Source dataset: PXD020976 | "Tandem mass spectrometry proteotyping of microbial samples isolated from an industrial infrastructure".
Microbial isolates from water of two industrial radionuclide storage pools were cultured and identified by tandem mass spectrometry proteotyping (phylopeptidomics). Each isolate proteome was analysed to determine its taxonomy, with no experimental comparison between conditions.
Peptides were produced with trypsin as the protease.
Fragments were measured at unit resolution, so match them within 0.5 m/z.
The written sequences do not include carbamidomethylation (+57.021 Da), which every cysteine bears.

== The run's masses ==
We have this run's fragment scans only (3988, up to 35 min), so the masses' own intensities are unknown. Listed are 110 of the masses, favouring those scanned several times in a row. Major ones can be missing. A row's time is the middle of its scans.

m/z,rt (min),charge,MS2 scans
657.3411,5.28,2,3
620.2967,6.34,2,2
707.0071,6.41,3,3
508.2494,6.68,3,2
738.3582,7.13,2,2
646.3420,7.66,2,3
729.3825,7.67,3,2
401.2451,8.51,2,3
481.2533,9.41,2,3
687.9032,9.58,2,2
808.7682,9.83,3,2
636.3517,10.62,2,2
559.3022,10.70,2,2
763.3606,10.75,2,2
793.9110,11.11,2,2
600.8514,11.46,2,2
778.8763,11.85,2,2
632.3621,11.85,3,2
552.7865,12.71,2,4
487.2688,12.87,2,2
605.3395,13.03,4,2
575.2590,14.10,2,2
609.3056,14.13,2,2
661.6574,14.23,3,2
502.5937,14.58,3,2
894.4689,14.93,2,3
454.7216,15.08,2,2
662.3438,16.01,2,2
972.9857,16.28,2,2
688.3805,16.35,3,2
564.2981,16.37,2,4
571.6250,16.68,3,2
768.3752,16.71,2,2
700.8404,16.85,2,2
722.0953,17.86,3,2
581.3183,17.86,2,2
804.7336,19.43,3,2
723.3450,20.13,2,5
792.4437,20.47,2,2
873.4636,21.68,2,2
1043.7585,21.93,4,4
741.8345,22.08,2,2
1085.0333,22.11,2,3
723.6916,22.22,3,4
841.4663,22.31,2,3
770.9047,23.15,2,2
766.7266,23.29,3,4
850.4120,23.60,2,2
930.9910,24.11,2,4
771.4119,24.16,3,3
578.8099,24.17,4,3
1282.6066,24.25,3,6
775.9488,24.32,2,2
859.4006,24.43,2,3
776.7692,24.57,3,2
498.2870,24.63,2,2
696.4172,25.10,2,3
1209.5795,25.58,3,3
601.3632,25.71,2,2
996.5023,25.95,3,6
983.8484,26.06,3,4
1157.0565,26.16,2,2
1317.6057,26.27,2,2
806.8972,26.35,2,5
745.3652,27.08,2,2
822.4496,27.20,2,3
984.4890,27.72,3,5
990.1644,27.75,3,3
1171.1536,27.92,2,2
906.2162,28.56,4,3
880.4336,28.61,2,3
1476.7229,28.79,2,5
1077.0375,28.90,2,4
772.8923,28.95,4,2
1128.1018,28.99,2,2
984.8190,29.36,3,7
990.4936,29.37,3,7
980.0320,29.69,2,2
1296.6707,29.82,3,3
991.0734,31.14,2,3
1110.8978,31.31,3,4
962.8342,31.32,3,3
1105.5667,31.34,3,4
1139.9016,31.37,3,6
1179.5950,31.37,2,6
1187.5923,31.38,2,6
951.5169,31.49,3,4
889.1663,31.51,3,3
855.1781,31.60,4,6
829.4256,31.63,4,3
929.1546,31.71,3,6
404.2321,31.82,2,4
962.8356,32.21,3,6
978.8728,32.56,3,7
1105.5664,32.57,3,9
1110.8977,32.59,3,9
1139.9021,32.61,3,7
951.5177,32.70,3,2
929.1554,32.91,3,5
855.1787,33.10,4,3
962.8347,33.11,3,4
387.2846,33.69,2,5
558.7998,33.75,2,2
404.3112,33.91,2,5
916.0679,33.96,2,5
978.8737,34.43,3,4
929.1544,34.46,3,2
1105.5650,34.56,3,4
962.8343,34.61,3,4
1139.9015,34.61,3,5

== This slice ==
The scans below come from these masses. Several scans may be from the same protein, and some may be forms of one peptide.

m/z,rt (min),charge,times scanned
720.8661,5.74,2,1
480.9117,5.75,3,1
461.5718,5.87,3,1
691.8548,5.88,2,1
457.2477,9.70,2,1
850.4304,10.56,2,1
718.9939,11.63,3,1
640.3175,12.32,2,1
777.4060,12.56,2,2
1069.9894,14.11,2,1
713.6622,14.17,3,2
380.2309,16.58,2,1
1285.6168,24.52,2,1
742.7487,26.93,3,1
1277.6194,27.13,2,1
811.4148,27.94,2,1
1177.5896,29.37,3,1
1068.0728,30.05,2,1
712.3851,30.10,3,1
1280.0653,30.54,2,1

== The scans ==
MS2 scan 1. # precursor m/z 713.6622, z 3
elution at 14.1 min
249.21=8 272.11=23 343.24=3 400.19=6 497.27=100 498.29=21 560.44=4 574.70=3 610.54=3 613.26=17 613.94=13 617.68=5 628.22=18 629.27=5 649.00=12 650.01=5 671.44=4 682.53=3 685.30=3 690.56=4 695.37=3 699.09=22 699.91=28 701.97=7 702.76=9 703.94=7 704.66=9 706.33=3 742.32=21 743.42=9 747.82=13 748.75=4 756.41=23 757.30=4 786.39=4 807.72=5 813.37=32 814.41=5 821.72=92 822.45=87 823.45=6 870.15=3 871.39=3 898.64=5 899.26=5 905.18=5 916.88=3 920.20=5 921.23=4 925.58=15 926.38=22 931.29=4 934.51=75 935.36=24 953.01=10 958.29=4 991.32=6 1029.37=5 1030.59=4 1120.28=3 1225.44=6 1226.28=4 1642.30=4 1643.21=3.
Hits:
1. AYYVSAHGAAENYNMPGAPR	99%
Source protein: Metal-pseudopaline receptor CntO (cntO, A0ABN9HYU9, Ralstonia pickettii)
Interpreted peaks: y2 = 272.11 | y3 = 343.24 | y4 = 400.19 | y5 = 497.27 | y5 isotope = 498.29 | y10²⁺ = 574.70 | y11²⁺ = 610.54 | b12²⁺ = 617.68 | y6 = 628.22 | y6 isotope = 629.27 | b13²⁺ = 699.09 | y7 = 742.32 | y7 isotope = 743.42 | b14-NH3²⁺ or b14-H2O²⁺ = 747.82 | b14²⁺ = 756.41 | b15²⁺ or y16²⁺ = 821.72 | b18-H2O²⁺ = 925.58 | b18²⁺ = 934.51 | y18²⁺ = 953.01 | b10 = 991.32

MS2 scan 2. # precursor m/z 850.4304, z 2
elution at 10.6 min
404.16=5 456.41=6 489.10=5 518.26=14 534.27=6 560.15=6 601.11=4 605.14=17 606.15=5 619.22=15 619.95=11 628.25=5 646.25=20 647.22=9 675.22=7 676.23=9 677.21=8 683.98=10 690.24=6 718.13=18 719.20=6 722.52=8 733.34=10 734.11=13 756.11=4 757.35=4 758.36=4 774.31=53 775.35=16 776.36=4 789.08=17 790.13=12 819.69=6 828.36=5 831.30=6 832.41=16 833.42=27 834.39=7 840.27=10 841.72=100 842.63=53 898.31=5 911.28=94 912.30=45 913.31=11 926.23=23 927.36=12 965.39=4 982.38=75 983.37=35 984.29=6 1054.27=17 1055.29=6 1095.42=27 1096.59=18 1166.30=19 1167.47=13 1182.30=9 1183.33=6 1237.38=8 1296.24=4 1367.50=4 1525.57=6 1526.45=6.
Hits:
1. AYVEAALAHQQNTQR	99%
Source protein: CTP synthase (pyrG, A0ABN9I3U5, Ralstonia pickettii)
Interpreted peaks: y3 = 404.16 | y4 = 518.26 | b5 = 534.27 | b6 = 605.14 | b6 isotope = 606.15 | y11²⁺ = 619.22 | y5-H2O = 628.25 | y5 = 646.25 | y5 isotope = 647.22 | y12²⁺ = 683.98 | b7 = 718.13 | b7 isotope = 719.20 | y13²⁺ = 733.34 | y6-H2O = 756.11 | y6-NH3 = 757.35 | y6 = 774.31 | y6 isotope = 775.35 | b8 = 789.08 | a9 = 898.31 | y7 = 911.28 | y7 isotope = 912.30 | b9 = 926.23 | b9 isotope = 927.36 | y8-NH3 = 965.39 | y8 = 982.38 | y8 isotope = 983.37 | b10 = 1054.27 | b10 isotope = 1055.29 | y9 = 1095.42 | y9 isotope = 1096.59 | y10 = 1166.30 | y10 isotope = 1167.47 | b11 = 1182.30 | b11 isotope = 1183.33 | y11 = 1237.38 | b14 = 1525.57 | b14 isotope = 1526.45

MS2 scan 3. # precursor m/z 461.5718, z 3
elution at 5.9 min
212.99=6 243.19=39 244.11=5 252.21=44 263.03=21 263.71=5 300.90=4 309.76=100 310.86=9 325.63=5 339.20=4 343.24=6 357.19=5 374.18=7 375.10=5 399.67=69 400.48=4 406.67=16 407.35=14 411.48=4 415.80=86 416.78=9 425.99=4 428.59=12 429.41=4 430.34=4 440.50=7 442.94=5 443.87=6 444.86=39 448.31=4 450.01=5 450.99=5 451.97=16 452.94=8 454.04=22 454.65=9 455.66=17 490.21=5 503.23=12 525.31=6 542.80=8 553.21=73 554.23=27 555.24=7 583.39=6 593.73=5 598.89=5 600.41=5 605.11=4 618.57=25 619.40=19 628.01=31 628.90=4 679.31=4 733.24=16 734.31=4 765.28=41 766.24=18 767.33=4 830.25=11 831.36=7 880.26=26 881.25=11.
Hits:
1. ADRPIPDDERAK	99%
Source protein: CTP synthase (pyrG, A0ABN9I3U5, Ralstonia pickettii)
Interpreted peaks: y4²⁺ = 252.21 | y5²⁺ = 309.76 | b6²⁺ = 325.63 | y3 = 374.18 | y10³⁺ = 399.67 | y7-H2O²⁺ = 406.67 | y7²⁺ = 415.80 | precursor-H2O³⁺ = 455.66 | y4 = 503.23 | b5 = 553.21 | b5 isotope = 554.23 | y10²⁺ = 598.89 | b11²⁺ = 618.57 | y6 = 733.24 | y6 isotope = 734.31 | b7 = 765.28 | b7 isotope = 766.24 | y7 = 830.25 | y7 isotope = 831.36 | b8 = 880.26 | b8 isotope = 881.25

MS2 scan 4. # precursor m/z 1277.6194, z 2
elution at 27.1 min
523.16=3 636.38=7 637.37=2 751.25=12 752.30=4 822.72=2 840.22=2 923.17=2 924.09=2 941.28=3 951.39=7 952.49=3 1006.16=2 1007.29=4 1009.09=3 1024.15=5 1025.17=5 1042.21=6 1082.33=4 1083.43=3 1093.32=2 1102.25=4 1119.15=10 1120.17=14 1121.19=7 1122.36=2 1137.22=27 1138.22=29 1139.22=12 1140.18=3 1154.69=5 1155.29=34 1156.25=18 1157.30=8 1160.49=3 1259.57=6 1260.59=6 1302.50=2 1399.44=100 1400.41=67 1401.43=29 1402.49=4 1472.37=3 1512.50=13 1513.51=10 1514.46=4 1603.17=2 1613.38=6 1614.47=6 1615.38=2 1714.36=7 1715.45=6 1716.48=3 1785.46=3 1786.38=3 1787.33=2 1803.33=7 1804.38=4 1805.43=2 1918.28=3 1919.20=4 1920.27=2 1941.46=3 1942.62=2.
Hits:
1. YASQYNLTTLPGYMTVDLGAGYR	99%
Source protein: Metal-pseudopaline receptor CntO (cntO, A0ABN9HYU9, Ralstonia pickettii)
Interpreted peaks: y5 = 523.16 | y7 = 751.25 | y7 isotope = 752.30 | b7 = 840.22 | b8-H2O = 923.17 | b8-NH3 = 924.09 | b8 = 941.28 | y9 = 951.39 | y9 isotope = 952.49 | b9-H2O = 1024.15 | b9 = 1042.21 | y10 = 1082.33 | y10 isotope = 1083.43 | b10-H2O = 1137.22 | b10-NH3 = 1138.22 | b10-NH3 isotope = 1139.22 | b10 = 1155.29 | b10 isotope = 1156.25 | y21²⁺ = 1160.49 | y12 = 1302.50 | y13 = 1399.44 | y13 isotope = 1400.41 | b13 = 1472.37 | y14 = 1512.50 | y14 isotope = 1513.51

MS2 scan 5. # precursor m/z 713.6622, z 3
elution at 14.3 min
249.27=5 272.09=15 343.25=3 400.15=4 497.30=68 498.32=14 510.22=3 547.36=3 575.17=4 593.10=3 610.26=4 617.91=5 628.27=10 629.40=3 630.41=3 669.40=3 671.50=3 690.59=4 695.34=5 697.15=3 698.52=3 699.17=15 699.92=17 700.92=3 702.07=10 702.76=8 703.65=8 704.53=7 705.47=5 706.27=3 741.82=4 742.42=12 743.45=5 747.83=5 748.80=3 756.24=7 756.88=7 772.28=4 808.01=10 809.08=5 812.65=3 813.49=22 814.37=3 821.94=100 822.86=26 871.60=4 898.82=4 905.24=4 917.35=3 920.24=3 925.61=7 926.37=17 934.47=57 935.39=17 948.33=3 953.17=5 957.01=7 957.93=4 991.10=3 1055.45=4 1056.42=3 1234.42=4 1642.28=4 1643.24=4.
Same precursor as scan 1 and at about the same time. Shared peaks include scan 1's b13²⁺, b18²⁺, y2, y3, y4, y6, y7 and y18²⁺.
Hits:
1. AYYVSAHGAAENYNMPGAPR	99%
Source protein: Metal-pseudopaline receptor CntO (cntO, A0ABN9HYU9, Ralstonia pickettii)
Interpreted peaks: y2 = 272.09 | y3 = 343.25 | y4 = 400.15 | y5 or b4 = 497.30 | y9²⁺ = 510.22 | b12²⁺ = 617.91 | y6 = 628.27 | y6 isotope = 629.40 | b13²⁺ = 699.17 | y7 = 742.42 | y7 isotope = 743.45 | y16²⁺ or b15²⁺ = 821.94 | y17²⁺ = 871.60 | b17²⁺ = 898.82 | b18-NH3²⁺ = 926.37 | b18²⁺ = 934.47 | y18²⁺ = 953.17 | b12 = 1234.42

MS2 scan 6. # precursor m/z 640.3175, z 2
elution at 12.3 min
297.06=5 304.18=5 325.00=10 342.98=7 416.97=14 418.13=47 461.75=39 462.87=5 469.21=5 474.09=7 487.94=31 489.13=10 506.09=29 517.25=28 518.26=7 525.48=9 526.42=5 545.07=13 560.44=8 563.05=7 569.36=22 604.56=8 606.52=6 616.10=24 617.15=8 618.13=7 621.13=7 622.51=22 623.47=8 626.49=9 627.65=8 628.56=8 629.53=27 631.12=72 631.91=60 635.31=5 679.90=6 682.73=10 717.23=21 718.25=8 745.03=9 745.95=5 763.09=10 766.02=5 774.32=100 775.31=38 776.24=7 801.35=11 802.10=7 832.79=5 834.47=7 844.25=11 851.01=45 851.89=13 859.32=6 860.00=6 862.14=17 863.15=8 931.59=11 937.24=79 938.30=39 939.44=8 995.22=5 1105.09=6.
Hits:
1. AASIYGAEVNER	99%
Source protein: CTP synthase (pyrG, A0ABN9I3U5, Ralstonia pickettii)
Interpreted peaks: y2 = 304.18 | b4-H2O = 325.00 | b4 = 342.98 | y3 = 418.13 | y8²⁺ = 469.21 | b5 = 506.09 | y4 = 517.25 | y4 isotope = 518.26 | b6-H2O = 545.07 | b6 = 563.05 | y10²⁺ = 569.36 | b7-H2O = 616.10 | b7-H2O isotope = 617.15 | precursor-H2O²⁺ = 631.12 | y6 = 717.23 | y6 isotope = 718.25 | b8 = 763.09 | y7 = 774.32 | y7 isotope = 775.31 | b9-H2O = 844.25 | b9 = 862.14 | b9 isotope = 863.15 | y8 = 937.24 | y8 isotope = 938.30

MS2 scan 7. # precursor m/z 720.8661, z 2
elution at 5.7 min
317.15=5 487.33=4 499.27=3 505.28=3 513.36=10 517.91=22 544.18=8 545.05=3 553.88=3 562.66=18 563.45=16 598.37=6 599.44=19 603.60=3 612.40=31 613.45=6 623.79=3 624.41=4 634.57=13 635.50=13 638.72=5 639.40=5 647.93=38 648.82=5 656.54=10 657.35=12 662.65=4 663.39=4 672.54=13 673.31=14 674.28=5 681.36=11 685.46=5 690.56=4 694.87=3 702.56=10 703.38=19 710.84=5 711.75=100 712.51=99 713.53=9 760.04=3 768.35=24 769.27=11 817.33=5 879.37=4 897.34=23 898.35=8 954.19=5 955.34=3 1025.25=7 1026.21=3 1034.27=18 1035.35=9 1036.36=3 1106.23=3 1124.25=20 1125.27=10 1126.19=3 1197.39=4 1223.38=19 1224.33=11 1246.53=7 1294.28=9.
Hits:
1. ATAYHESGHAVVAK	99%
Source protein: ATP-dependent zinc metalloprotease FtsH (hflB, A0A7X2HMS8, Ralstonia pickettii)
Interpreted peaks: y3 = 317.15 | y5 = 487.33 | b10²⁺ = 513.36 | y10²⁺ = 517.91 | b5 = 544.18 | b5 isotope = 545.05 | b11²⁺ = 562.66 | y11²⁺ = 599.44 | b12²⁺ = 612.40 | y6 = 624.41 | y12²⁺ = 634.57 | b13²⁺ = 647.93 | b6 = 673.31 | b6 isotope = 674.28 | y7 = 681.36 | y13²⁺ = 685.46 | precursor-H2O²⁺ = 711.75 | b7 = 760.04 | y8 = 768.35 | y8 isotope = 769.27 | b8 = 817.33 | y9-H2O = 879.37 | y9 = 897.34 | y9 isotope = 898.35 | b9 = 954.19 | b9 isotope = 955.34 | b10 = 1025.25 | b10 isotope = 1026.21 | y10 = 1034.27 | y10 isotope = 1035.35 | b11-H2O = 1106.23 | b11 = 1124.25 | b11 isotope = 1125.27 | y11 = 1197.39 | b12 = 1223.38 | b12 isotope = 1224.33 | b13 = 1294.28

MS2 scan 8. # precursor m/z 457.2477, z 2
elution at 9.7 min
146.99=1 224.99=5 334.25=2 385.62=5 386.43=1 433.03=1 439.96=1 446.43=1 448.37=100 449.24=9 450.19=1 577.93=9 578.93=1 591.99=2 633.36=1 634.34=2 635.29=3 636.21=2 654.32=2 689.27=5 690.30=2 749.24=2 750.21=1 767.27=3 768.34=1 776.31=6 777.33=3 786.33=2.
Hits:
1. HSGSVWLK	99%
Source protein: Metal-pseudopaline receptor CntO (cntO, A0ABN9HYU9, Ralstonia pickettii)
Interpreted peaks: y1 = 146.99 | b2 = 224.99 | precursor-H2O²⁺ = 448.37 | b6 = 654.32 | y6 = 689.27 | y6 isotope = 690.30 | b7-H2O = 749.24 | b7-H2O isotope = 750.21 | b7 = 767.27 | b7 isotope = 768.34 | y7 = 776.31 | y7 isotope = 777.33

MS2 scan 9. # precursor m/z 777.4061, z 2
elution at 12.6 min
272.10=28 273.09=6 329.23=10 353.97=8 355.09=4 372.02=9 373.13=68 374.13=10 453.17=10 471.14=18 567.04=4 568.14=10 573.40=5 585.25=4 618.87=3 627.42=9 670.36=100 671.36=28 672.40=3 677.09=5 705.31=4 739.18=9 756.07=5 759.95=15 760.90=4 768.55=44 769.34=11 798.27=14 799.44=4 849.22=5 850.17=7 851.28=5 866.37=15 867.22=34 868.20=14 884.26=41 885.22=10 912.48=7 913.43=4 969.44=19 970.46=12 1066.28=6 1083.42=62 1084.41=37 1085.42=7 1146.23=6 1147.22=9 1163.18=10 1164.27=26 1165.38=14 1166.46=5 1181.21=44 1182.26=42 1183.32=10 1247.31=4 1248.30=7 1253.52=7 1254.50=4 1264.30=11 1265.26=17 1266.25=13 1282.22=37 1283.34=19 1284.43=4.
Hits:
1. SGGVAVNGNQPSLTPR	99%
Source protein: Metal-pseudopaline receptor CntO (cntO, A0ABN9HYU9, Ralstonia pickettii)
Interpreted peaks: y2 = 272.10 | b5-H2O = 353.97 | b5 = 372.02 | y3 = 373.13 | y3 isotope = 374.13 | b6-H2O = 453.17 | b6 = 471.14 | b7-H2O = 567.04 | b7-NH3 = 568.14 | y5 = 573.40 | b7 = 585.25 | y12²⁺ = 627.42 | y6 = 670.36 | y6 isotope = 671.36 | y14²⁺ = 705.31 | b9-NH3 = 739.18 | b9 = 756.07 | precursor-H2O²⁺ = 768.55 | y7 = 798.27 | y7 isotope = 799.44 | b10-H2O = 866.37 | b10-NH3 = 867.22 | b10-NH3 isotope = 868.20 | b10 = 884.26 | b10 isotope = 885.22 | y8 = 912.48 | y8 isotope = 913.43 | y9 = 969.44 | y9 isotope = 970.46 | y10-NH3 = 1066.28 | y10 = 1083.42 | y10 isotope = 1084.41 | b13 = 1181.21 | y12 = 1253.52 | b14 = 1282.22 | b14 isotope = 1283.34

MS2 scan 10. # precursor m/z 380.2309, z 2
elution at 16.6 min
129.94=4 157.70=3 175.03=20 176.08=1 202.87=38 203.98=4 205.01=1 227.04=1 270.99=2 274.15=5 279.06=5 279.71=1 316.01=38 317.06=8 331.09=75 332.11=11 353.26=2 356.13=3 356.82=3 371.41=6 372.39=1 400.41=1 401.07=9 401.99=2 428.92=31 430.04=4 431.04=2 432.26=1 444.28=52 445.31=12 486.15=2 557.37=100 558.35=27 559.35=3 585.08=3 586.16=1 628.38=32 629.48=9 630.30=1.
Hits:
1. MALLGVR	99%
Source protein: Metal-pseudopaline receptor CntO (cntO, A0ABN9HYU9, Ralstonia pickettii)
Interpreted peaks: y1 or a2 = 175.03 | b2 = 202.87 | y2 = 274.15 | y5²⁺ = 279.06 | b3 = 316.01 | y3 = 331.09 | a4 = 401.07 | b4 = 428.92 | b4 isotope = 430.04 | y4 = 444.28 | y4 isotope = 445.31 | y5 = 557.37 | y5 isotope = 558.35 | b6 = 585.08 | b6 isotope = 586.16 | y6 = 628.38 | y6 isotope = 629.48

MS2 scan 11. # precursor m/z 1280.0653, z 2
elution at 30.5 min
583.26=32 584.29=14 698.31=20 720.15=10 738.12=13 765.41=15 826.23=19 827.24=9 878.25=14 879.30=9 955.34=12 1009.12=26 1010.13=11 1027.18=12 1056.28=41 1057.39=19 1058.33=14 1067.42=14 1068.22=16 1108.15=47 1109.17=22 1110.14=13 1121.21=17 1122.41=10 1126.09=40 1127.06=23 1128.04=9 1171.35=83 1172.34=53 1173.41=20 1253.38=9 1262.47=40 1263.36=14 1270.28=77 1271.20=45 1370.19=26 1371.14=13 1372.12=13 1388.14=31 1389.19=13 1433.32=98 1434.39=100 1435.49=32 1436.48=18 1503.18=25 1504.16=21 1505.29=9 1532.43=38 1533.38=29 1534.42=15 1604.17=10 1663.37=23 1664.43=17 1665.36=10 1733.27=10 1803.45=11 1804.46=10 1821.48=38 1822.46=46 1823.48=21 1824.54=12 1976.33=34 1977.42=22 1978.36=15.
Hits:
1. YGMSDALGTMVYVDTEQDGFFGR	99%
Source protein: ATP-dependent zinc metalloprotease FtsH (hflB, A0A7X2HMS8, Ralstonia pickettii)
Interpreted peaks: y5 = 583.26 | y5 isotope = 584.29 | b7-H2O = 720.15 | b7 = 738.12 | y7 = 826.23 | y7 isotope = 827.24 | b9-H2O = 878.25 | b9-H2O isotope = 879.30 | y8 = 955.34 | b10-H2O = 1009.12 | b10-H2O isotope = 1010.13 | b10 = 1027.18 | y9 = 1056.28 | y9 isotope = 1057.39 | b11-H2O = 1108.15 | b11-H2O isotope = 1109.17 | b11 = 1126.09 | b11 isotope = 1127.06 | y10 = 1171.35 | y10 isotope = 1172.34 | y11 = 1270.28 | b13-H2O = 1370.19 | b13-H2O isotope = 1371.14 | b13 = 1388.14 | b13 isotope = 1389.19 | y12 = 1433.32 | y12 isotope = 1434.39 | b14 = 1503.18 | b14 isotope = 1504.16 | y13 = 1532.43 | y13 isotope = 1533.38 | y14 = 1663.37 | y14 isotope = 1664.43 | b16 = 1733.27 | y16-H2O = 1803.45 | y16-H2O isotope = 1804.46 | y16 = 1821.48 | y16 isotope = 1822.46 | b18 = 1976.33 | b18 isotope = 1977.42

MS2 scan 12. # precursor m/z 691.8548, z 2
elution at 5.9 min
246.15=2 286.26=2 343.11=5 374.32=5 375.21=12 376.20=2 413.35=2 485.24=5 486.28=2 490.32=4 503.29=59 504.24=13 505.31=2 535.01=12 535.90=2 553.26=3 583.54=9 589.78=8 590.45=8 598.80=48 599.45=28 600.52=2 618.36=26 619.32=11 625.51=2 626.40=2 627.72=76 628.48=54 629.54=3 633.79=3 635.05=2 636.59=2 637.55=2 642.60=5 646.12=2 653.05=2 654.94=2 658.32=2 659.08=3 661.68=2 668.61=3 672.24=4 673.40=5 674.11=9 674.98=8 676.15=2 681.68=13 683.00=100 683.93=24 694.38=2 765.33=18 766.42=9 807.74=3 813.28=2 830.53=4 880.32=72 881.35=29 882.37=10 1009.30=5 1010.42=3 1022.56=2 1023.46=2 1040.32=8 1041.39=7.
Same neutral mass as scan 3, in a different charge state and at about the same time. Recurring here: scan 3's b5, b7, b8, y3, y4 and y10²⁺.
Hits:
1. ADRPIPDDERAK	99%
Source protein: CTP synthase (pyrG, A0ABN9I3U5, Ralstonia pickettii)
Interpreted peaks: b3 = 343.11 | y3 = 374.32 | y4-H2O = 485.24 | y4 = 503.29 | y4 isotope = 504.24 | b5 = 553.26 | y10-H2O²⁺ = 589.78 | y10²⁺ = 598.80 | y5 = 618.36 | y5 isotope = 619.32 | precursor-H2O²⁺ = 683.00 | b7 = 765.33 | b7 isotope = 766.42 | b8 = 880.32 | b8 isotope = 881.35 | b9 = 1009.30 | b9 isotope = 1010.42

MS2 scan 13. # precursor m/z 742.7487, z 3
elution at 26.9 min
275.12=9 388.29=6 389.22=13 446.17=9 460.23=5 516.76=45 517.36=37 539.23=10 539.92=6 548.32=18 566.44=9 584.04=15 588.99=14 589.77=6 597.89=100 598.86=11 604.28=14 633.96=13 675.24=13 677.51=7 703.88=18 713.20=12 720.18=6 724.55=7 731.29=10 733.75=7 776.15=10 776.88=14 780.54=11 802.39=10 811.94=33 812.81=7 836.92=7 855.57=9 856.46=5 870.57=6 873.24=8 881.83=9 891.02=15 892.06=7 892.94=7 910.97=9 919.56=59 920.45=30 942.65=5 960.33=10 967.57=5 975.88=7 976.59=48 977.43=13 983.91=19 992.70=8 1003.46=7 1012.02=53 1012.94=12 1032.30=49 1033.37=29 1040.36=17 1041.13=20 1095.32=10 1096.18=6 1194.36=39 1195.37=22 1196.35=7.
Hits:
1. NQVAFAHLTLVPFIASAGELK	99%
Source protein: CTP synthase (pyrG, A0ABN9I3U5, Ralstonia pickettii)
Interpreted peaks: y3 = 389.22 | y4 = 446.17 | y10²⁺ = 516.76 | y5 = 517.36 | b10-H2O²⁺ = 539.23 | b10²⁺ = 548.32 | y11²⁺ = 566.44 | b11-H2O²⁺ = 588.99 | b11²⁺ = 597.89 | y6 = 604.28 | y7 = 675.24 | b13²⁺ = 720.18 | b14²⁺ = 776.88 | b15²⁺ = 811.94 | b16²⁺ = 855.57 | b17²⁺ = 891.02 | b18²⁺ = 919.56 | y19²⁺ = 992.70 | y10 or b20-NH3²⁺ = 1032.30 | b20²⁺ = 1040.36

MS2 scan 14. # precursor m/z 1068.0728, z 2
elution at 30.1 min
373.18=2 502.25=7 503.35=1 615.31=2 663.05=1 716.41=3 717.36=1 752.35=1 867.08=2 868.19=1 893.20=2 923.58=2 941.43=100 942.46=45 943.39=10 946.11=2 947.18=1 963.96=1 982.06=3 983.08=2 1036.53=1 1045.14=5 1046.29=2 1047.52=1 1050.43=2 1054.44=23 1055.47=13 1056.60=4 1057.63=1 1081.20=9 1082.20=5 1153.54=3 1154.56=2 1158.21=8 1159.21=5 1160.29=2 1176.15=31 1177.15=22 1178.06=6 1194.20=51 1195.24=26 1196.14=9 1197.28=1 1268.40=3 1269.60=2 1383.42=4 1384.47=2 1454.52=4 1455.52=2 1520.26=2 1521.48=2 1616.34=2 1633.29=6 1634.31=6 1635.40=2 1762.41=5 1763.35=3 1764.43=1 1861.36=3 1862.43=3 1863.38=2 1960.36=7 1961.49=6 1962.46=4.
Hits:
1. STVFFVADDVLPQTLEVVR	99%
Source protein: Glycine dehydrogenase (decarboxylating) (gcvP, B2UG82, Ralstonia pickettii)
Interpreted peaks: y4 = 502.25 | y4 isotope = 503.35 | y6 = 716.41 | y6 isotope = 717.36 | y8 = 941.43 | y8 isotope = 942.46 | b9 = 982.06 | b9 isotope = 983.08 | y9 = 1054.44 | y9 isotope = 1055.47 | b10 = 1081.20 | b10 isotope = 1082.20 | y10 = 1153.54 | y10 isotope = 1154.56 | b11 = 1194.20 | b11 isotope = 1195.24 | y11 = 1268.40 | y11 isotope = 1269.60 | y12 = 1383.42 | y12 isotope = 1384.47 | y13 = 1454.52 | y13 isotope = 1455.52

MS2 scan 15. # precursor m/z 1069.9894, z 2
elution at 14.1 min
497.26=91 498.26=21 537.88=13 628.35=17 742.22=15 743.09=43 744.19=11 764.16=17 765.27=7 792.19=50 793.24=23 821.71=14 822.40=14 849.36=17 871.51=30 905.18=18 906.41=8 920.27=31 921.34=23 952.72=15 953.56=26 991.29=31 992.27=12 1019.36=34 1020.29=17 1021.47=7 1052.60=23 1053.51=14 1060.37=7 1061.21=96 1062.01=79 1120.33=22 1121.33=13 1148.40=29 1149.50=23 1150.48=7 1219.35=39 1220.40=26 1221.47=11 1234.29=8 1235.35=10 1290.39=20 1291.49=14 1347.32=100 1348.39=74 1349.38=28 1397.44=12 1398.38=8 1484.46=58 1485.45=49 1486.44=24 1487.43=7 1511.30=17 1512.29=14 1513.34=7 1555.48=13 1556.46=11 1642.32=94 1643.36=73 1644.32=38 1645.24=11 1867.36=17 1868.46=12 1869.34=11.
Same neutral mass as scan 1, in a different charge state and at about the same time. The peaks in common include scan 1's b10, y5, y6, y7 and y18²⁺.
Hits:
1. AYYVSAHGAAENYNMPGAPR	99%
Source protein: Metal-pseudopaline receptor CntO (cntO, A0ABN9HYU9, Ralstonia pickettii)
Interpreted peaks: y5 = 497.26 | y5 isotope = 498.26 | y6 = 628.35 | y7 = 742.22 | y14²⁺ = 743.09 | a7 = 764.16 | b7 = 792.19 | b7 isotope = 793.24 | y16²⁺ or b15²⁺ = 821.71 | b8 = 849.36 | y17²⁺ = 871.51 | y8 = 905.18 | b9 = 920.27 | b9 isotope = 921.34 | y18²⁺ = 952.72 | b10 = 991.29 | b10 isotope = 992.27 | y9 = 1019.36 | y9 isotope = 1020.29 | precursor-H2O²⁺ = 1061.21 | b11 = 1120.33 | b11 isotope = 1121.33 | y10 = 1148.40 | y10 isotope = 1149.50 | y11 = 1219.35 | y11 isotope = 1220.40 | b12 = 1234.29 | y12 = 1290.39 | y12 isotope = 1291.49 | y13 = 1347.32 | y13 isotope = 1348.39 | b13 = 1397.44 | b13 isotope = 1398.38 | y14 = 1484.46 | y14 isotope = 1485.45 | y15 = 1555.48 | y15 isotope = 1556.46

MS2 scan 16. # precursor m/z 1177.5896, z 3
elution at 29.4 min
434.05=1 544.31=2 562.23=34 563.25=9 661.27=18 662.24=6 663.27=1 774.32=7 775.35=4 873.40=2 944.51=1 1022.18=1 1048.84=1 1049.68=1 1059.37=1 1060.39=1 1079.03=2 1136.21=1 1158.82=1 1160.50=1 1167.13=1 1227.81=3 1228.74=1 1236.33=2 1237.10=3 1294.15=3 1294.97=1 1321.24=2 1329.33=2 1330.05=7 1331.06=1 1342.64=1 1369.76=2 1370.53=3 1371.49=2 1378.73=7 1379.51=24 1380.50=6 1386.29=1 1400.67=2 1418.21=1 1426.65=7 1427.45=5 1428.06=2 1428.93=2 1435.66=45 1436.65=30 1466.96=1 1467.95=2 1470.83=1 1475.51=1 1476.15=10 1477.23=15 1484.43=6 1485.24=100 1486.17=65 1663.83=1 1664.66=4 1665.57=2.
Hits:
1. VNIEYIDSEELESGHTQVLDSLDAVLVPGGFGK	90%
Source protein: CTP synthase (pyrG, A0ABN9I3U5, Ralstonia pickettii)
Interpreted peaks: y6-H2O = 544.31 | y6 = 562.23 | y6 isotope = 563.25 | y7 = 661.27 | y7 isotope = 662.24 | y8 = 774.32 | y8 isotope = 775.35 | y9 = 873.40 | b23²⁺ = 1294.15 | b24²⁺ = 1330.05 | b25²⁺ = 1379.51 | b26-H2O²⁺ = 1426.65 | b26²⁺ = 1435.66 | b27-H2O²⁺ = 1476.15 | b27²⁺ = 1485.24 | b31²⁺ = 1664.66

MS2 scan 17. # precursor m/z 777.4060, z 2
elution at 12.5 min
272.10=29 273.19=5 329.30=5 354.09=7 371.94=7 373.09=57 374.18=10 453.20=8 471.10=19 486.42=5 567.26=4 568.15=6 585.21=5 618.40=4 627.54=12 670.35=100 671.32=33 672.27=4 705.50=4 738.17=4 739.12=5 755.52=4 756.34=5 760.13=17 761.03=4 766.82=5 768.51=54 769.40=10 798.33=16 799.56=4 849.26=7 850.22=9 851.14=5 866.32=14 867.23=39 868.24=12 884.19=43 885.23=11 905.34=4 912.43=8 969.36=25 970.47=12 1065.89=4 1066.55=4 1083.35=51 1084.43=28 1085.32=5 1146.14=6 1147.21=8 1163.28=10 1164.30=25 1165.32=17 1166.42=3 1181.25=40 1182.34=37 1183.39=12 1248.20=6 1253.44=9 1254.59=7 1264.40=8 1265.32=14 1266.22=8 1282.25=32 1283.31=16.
Same precursor as scan 9 and at about the same time. Recurring here: scan 9's y6, y7, y8, y9, y10, y12, y12²⁺ and y14²⁺.
Hits:
1. SGGVAVNGNQPSLTPR	99%
Source protein: Metal-pseudopaline receptor CntO (cntO, A0ABN9HYU9, Ralstonia pickettii)
Interpreted peaks: y2 = 272.10 | b5-H2O = 354.09 | b5 = 371.94 | y3 = 373.09 | y3 isotope = 374.18 | b6-H2O = 453.20 | b6 = 471.10 | b7-H2O = 567.26 | b7-NH3 = 568.15 | b7 = 585.21 | y12²⁺ = 627.54 | y6 = 670.35 | y6 isotope = 671.32 | y14²⁺ = 705.50 | b9-H2O = 738.17 | b9-NH3 = 739.12 | b9 = 756.34 | precursor-H2O²⁺ = 768.51 | y7 = 798.33 | b10-H2O = 866.32 | b10-NH3 = 867.23 | b10-NH3 isotope = 868.24 | b10 = 884.19 | b10 isotope = 885.23 | y8 = 912.43 | y9 = 969.36 | y9 isotope = 970.47 | y10 = 1083.35 | y10 isotope = 1084.43 | b13-H2O = 1163.28 | b13-NH3 or y11-H2O = 1164.30 | b13 = 1181.25 | y12 = 1253.44 | b14-H2O = 1264.40 | b14-NH3 = 1265.32 | b14-NH3 isotope = 1266.22 | b14 = 1282.25 | b14 isotope = 1283.31

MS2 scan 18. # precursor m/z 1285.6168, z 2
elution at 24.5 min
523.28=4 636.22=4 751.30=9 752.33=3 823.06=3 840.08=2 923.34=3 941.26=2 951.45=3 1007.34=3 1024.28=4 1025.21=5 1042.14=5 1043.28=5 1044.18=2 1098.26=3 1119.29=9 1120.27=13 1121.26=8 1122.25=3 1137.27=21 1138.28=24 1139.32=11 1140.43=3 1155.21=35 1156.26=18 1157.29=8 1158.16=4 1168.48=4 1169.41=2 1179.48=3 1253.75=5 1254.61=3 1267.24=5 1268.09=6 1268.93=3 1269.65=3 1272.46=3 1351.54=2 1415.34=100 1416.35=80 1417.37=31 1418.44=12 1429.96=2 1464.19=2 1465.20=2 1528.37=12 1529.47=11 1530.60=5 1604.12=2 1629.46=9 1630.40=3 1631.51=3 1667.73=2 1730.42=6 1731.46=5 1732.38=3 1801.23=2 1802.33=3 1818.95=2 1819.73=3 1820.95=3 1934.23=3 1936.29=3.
Against scan 4, this peptide measures about 15.99 Da heavier. Shared peaks include scan 4's b7, b8, b9, b10 and y7. Moved by the same mass, divided by the ion's charge: scan 4's y10 to 1098.26, y13 to 1415.34, y14 to 1528.37, y21²⁺ to 1168.48.
Hits:
1. YASQYNLTTLPGYM[Oxidation]TVDLGAGYR	90%
Source protein: Metal-pseudopaline receptor CntO (cntO, A0ABN9HYU9, Ralstonia pickettii)
Interpreted peaks: y6 = 636.22 | y7 = 751.30 | y7 isotope = 752.33 | b7-NH3 = 823.06 | b7 = 840.08 | b8 = 941.26 | b9-H2O = 1024.28 | b9-NH3 = 1025.21 | b9 = 1042.14 | y10 = 1098.26 | b10-H2O = 1137.27 | b10-NH3 = 1138.28 | b10-NH3 isotope = 1139.32 | b10 = 1155.21 | b10 isotope = 1156.26 | y21²⁺ = 1168.48 | y13 = 1415.34 | y13 isotope = 1416.35 | y14 = 1528.37 | y14 isotope = 1529.47 | y15 = 1629.46 | y15 isotope = 1630.40 | y16 = 1730.42 | y16 isotope = 1731.46

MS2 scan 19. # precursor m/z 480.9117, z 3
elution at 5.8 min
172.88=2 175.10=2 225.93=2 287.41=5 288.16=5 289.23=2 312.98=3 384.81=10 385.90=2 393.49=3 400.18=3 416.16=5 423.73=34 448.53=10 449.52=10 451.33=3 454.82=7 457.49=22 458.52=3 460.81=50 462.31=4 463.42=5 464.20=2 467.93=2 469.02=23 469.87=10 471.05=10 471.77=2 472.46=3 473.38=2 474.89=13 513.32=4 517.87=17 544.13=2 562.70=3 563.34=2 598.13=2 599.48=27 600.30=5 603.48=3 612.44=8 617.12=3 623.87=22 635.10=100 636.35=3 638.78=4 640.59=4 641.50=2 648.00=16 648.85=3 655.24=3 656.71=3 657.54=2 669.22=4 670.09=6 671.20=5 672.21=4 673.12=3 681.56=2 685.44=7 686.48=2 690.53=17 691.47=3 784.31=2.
Same neutral mass as scan 7, at another charge and at about the same time. The peaks in common include that scan's b10²⁺, b12²⁺, b13²⁺, y10²⁺, y11²⁺ and y13²⁺.
Hits:
1. ATAYHESGHAVVAK	99%
Source protein: ATP-dependent zinc metalloprotease FtsH (hflB, A0A7X2HMS8, Ralstonia pickettii)
Interpreted peaks: y8²⁺ = 384.81 | y4 = 416.16 | y12³⁺ = 423.73 | y13³⁺ = 457.49 | precursor-H2O³⁺ = 474.89 | b10²⁺ = 513.32 | y10²⁺ = 517.87 | y11²⁺ = 599.48 | b12²⁺ = 612.44 | y12²⁺ = 635.10 | b13²⁺ = 648.00 | b6-H2O = 655.24 | y13²⁺ = 685.44

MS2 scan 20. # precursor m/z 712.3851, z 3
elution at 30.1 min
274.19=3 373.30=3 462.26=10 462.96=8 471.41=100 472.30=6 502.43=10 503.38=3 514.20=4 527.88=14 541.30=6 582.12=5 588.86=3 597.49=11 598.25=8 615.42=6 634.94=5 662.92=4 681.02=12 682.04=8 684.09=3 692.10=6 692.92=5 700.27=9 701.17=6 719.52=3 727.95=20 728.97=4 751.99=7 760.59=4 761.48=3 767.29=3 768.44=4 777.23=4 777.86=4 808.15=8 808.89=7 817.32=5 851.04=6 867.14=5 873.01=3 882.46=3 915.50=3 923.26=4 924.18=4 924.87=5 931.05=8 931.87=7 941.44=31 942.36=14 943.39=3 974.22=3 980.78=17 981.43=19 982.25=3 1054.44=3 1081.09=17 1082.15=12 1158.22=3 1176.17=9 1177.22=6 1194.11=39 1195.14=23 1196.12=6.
Same neutral mass as scan 14, in a different charge state and at about the same time. Shared peaks include scan 14's b10, b11, y8 and y9.
Hits:
1. STVFFVADDVLPQTLEVVR	99%
Source protein: Glycine dehydrogenase (decarboxylating) (gcvP, B2UG82, Ralstonia pickettii)
Interpreted peaks: y8²⁺ = 471.41 | y9²⁺ = 527.88 | b5 = 582.12 | b11²⁺ = 597.49 | b6 = 681.02 | y12²⁺ = 692.10 | y13²⁺ = 727.95 | b7 = 751.99 | b14²⁺ = 760.59 | y14²⁺ = 777.23 | b8 = 867.14 | y8-H2O = 923.26 | y8 = 941.44 | y8 isotope = 942.36 | b18²⁺ = 981.43 | y9 = 1054.44 | b10 = 1081.09 | b10 isotope = 1082.15 | b11-H2O = 1176.17 | b11-H2O isotope = 1177.22 | b11 = 1194.11 | b11 isotope = 1195.14

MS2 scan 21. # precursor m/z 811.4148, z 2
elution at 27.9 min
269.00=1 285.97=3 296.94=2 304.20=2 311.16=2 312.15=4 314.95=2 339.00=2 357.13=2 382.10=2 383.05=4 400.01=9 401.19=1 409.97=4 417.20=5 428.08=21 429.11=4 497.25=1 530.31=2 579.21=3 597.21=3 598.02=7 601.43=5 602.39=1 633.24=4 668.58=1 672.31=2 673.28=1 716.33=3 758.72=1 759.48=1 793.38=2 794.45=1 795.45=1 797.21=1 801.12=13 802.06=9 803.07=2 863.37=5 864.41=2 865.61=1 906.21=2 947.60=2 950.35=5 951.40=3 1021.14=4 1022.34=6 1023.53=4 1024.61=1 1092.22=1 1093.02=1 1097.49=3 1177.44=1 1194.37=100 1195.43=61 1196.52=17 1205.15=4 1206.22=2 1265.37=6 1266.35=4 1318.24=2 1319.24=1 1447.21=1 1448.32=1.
Hits:
1. LGDAAPFSFDALIER	99%
Source protein: Rsp0262-like (Q6EZ45, Ralstonia pickettii)
Interpreted peaks: b4-H2O = 339.00 | b4 = 357.13 | a5 or y3-NH3 = 400.01 | b5-H2O = 409.97 | y3 = 417.20 | b5 = 428.08 | b5 isotope = 429.11 | y5 = 601.43 | y5 isotope = 602.39 | y11²⁺ = 633.24 | y6 = 716.33 | y7 = 863.37 | y7 isotope = 864.41 | b9 = 906.21 | y8 = 950.35 | y8 isotope = 951.40 | b10 = 1021.14 | y9 = 1097.49 | y10 = 1194.37 | y10 isotope = 1195.43 | y11 = 1265.37 | y11 isotope = 1266.35

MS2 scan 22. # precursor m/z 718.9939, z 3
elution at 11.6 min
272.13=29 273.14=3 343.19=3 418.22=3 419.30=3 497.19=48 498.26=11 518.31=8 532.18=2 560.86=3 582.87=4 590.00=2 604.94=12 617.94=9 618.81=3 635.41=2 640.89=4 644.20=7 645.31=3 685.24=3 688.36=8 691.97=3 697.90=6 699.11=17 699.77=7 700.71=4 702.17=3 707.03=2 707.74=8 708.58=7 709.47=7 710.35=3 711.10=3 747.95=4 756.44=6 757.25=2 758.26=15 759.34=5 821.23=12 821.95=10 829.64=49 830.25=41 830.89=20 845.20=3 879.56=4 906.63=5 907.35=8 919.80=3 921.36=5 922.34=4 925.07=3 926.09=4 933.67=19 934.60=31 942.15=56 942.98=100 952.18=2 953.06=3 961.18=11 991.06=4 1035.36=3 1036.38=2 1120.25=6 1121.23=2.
Against scan 1, the neutral mass is about 16.00 Da heavier. Recurring here: that scan's b12²⁺, b13²⁺, b14²⁺, y2 and y3. Moved by the same mass, divided by the ion's charge: that scan's b18²⁺ to 942.15, y6 to 644.20, y7 to 758.26, y10²⁺ to 582.87, y18²⁺ to 961.18.
Hits:
1. AYYVSAHGAAENYNM[Oxidation]PGAPR	99%
Source protein: Metal-pseudopaline receptor CntO (cntO, A0ABN9HYU9, Ralstonia pickettii)
Interpreted peaks: y2 = 272.13 | y3 = 343.19 | y5 or b4 = 497.19 | b11²⁺ = 560.86 | y10²⁺ = 582.87 | b12²⁺ = 617.94 | y6 = 644.20 | y6 isotope = 645.31 | b13²⁺ = 699.11 | b14²⁺ = 756.44 | y7 = 758.26 | y7 isotope = 759.34 | b15²⁺ or y16²⁺ = 829.64 | y8 = 921.36 | y8 isotope = 922.34 | b18-H2O²⁺ or b18-NH3²⁺ = 933.67 | b18²⁺ = 942.15 | y18²⁺ = 961.18 | y9 = 1035.36

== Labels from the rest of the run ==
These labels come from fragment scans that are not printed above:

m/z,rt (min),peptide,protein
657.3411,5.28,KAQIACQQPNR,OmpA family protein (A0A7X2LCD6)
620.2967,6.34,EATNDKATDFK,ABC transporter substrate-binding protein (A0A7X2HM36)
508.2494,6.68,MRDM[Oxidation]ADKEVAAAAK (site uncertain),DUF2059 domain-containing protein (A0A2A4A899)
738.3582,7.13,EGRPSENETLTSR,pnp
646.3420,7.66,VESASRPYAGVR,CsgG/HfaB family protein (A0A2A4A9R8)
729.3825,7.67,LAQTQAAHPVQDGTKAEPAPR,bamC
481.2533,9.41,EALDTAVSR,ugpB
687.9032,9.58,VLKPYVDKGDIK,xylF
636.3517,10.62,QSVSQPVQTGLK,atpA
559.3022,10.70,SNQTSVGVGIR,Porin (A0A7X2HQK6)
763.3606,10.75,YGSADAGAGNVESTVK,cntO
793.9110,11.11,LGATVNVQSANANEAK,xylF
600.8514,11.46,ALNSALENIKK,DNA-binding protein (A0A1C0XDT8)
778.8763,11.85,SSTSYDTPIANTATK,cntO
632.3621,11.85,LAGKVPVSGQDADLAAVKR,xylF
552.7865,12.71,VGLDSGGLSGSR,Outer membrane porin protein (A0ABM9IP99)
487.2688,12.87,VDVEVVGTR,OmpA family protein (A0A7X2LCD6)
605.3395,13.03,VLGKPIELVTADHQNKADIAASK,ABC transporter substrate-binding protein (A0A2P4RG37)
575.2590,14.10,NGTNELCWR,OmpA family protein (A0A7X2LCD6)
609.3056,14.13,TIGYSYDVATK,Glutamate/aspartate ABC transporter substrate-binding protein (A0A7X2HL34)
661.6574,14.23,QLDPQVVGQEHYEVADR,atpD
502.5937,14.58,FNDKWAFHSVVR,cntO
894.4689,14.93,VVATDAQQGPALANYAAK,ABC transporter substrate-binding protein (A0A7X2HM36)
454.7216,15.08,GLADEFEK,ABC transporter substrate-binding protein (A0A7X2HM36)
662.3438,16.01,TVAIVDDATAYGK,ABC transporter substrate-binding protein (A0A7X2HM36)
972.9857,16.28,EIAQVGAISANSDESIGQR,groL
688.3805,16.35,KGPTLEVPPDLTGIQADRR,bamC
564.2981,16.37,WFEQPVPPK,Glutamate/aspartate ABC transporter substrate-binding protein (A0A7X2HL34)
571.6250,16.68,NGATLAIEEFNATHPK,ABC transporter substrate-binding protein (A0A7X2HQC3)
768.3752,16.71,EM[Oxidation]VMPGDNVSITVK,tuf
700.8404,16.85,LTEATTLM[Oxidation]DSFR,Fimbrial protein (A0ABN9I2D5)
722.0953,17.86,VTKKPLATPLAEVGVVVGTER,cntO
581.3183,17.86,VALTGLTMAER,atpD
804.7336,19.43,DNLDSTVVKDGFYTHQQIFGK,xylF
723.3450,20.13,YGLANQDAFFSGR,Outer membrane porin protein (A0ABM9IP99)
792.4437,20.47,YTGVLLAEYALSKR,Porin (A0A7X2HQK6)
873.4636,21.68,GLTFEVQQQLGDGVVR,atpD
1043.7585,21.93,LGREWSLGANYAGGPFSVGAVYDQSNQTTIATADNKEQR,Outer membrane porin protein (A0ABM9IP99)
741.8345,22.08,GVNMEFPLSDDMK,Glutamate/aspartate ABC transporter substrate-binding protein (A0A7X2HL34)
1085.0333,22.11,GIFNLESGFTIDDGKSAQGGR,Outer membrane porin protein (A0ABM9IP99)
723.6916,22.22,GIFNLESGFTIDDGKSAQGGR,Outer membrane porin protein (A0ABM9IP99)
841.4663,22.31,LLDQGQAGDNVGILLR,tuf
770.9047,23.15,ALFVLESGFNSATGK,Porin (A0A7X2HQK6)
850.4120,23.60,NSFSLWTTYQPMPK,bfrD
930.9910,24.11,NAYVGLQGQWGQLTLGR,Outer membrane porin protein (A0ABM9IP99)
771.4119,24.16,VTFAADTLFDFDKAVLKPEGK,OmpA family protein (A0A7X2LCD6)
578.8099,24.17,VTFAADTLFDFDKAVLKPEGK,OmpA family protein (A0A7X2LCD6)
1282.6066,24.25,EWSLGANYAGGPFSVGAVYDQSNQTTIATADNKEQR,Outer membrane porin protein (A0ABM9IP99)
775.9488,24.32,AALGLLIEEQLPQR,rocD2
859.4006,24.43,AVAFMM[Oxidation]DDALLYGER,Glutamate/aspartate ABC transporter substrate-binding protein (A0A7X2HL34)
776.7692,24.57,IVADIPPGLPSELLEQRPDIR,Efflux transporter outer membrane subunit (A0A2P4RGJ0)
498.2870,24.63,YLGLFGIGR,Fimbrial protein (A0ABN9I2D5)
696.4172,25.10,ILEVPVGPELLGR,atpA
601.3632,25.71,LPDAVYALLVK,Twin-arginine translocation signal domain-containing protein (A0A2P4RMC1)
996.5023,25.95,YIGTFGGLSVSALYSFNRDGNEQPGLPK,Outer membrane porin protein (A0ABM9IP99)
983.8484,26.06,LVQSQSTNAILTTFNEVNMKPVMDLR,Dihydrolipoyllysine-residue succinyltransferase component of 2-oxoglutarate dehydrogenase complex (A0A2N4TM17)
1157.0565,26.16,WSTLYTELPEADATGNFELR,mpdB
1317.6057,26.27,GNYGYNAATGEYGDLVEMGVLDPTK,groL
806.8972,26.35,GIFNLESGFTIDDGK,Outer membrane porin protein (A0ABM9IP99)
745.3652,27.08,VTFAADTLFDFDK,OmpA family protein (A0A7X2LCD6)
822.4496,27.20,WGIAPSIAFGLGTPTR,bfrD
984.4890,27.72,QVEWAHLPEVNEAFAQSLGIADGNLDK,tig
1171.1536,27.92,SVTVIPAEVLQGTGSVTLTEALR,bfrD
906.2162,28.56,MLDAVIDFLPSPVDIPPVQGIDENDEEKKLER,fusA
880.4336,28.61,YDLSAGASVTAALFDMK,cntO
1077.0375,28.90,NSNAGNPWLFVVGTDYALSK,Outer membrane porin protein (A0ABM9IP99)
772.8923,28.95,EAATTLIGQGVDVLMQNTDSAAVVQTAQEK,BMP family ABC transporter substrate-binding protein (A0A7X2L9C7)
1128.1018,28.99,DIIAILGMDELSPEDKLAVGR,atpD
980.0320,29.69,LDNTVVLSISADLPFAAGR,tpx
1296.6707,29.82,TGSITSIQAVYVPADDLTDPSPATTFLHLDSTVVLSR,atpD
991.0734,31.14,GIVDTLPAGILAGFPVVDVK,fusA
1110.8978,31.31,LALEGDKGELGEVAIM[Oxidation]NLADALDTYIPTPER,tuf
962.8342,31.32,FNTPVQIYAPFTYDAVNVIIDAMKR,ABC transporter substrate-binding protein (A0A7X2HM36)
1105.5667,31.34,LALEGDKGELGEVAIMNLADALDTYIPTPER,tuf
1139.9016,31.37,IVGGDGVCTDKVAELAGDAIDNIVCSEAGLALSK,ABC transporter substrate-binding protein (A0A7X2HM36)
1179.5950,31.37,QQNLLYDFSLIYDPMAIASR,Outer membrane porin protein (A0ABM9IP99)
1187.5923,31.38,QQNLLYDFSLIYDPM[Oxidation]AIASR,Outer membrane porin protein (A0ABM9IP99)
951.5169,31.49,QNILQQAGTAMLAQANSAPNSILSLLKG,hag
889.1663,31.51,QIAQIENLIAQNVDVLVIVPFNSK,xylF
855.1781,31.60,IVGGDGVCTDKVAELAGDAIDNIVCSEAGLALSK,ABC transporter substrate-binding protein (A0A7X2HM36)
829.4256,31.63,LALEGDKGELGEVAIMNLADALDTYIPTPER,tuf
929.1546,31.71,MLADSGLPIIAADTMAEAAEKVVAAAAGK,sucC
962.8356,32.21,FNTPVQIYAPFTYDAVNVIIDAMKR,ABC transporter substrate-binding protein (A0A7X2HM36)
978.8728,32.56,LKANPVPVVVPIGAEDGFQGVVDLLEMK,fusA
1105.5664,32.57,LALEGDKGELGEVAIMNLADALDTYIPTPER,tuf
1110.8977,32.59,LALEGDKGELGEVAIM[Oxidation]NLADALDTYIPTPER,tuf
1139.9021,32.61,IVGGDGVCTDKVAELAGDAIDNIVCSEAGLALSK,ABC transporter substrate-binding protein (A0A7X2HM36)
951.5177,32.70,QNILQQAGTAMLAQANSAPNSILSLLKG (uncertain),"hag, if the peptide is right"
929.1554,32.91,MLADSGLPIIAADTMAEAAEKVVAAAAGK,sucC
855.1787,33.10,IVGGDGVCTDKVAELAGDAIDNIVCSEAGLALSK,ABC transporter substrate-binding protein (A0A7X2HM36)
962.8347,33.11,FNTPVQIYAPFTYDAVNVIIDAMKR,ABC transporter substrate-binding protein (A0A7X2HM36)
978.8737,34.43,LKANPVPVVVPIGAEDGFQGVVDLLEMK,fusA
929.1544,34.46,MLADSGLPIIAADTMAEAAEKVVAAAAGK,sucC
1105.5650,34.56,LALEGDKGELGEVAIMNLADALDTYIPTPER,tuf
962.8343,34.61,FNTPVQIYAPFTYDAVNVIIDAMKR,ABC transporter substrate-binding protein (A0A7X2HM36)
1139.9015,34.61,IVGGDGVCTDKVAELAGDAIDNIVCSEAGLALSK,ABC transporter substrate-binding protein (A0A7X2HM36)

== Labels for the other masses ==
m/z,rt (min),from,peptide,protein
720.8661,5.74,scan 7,ATAYHESGHAVVAK,hflB
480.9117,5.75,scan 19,ATAYHESGHAVVAK,hflB
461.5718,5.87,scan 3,ADRPIPDDERAK,pyrG
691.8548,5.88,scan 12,ADRPIPDDERAK,pyrG
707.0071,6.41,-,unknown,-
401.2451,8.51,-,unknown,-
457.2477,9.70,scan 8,HSGSVWLK,cntO
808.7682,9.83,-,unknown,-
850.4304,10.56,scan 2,AYVEAALAHQQNTQR,pyrG
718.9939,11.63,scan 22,AYYVSAHGAAENYNM[Oxidation]PGAPR,cntO
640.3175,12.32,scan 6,AASIYGAEVNER,pyrG
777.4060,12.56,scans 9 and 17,SGGVAVNGNQPSLTPR,cntO
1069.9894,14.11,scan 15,AYYVSAHGAAENYNMPGAPR,cntO
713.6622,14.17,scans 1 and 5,AYYVSAHGAAENYNMPGAPR,cntO
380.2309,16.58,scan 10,MALLGVR,cntO
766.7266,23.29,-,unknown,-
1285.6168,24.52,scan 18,YASQYNLTTLPGYM[Oxidation]TVDLGAGYR,cntO
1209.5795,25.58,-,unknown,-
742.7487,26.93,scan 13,NQVAFAHLTLVPFIASAGELK,pyrG
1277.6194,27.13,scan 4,YASQYNLTTLPGYMTVDLGAGYR,cntO
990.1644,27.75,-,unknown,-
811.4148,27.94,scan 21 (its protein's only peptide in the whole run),LGDAAPFSFDALIER,Rsp0262-like (Q6EZ45) (rests on one peptide)
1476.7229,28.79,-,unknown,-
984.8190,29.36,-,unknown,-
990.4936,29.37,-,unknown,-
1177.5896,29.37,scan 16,VNIEYIDSEELESGHTQVLDSLDAVLVPGGFGK,pyrG
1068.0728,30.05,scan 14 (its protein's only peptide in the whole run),STVFFVADDVLPQTLEVVR,gcvP (rests on one peptide)
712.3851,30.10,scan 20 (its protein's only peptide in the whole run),STVFFVADDVLPQTLEVVR,gcvP (rests on one peptide)
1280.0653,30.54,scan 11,YGMSDALGTMVYVDTEQDGFFGR,hflB
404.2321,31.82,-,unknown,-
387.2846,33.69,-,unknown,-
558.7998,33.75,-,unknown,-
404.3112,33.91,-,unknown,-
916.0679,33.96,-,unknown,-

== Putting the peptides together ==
- Scans 1, 4, 5, 8, 9, 10, 15, 17, 18 and 22: 5 peptides of Metal-pseudopaline receptor CntO (cntO, A0ABN9HYU9, Ralstonia pickettii). These scans cover residues 595-618, 638-660 and 677-703 of its 706 residues.
- Scans 2, 3, 6, 12, 13 and 16: 5 peptides of CTP synthase (pyrG, A0ABN9I3U5, Ralstonia pickettii). These scans cover residues 171-191, 216-227, 327-359, 458-469 and 536-550 of its 553 residues.
- Scans 7, 11 and 19: 2 peptides of ATP-dependent zinc metalloprotease FtsH (hflB, A0A7X2HMS8, Ralstonia pickettii). These scans cover residues 412-425 and 507-529 of its 628 residues.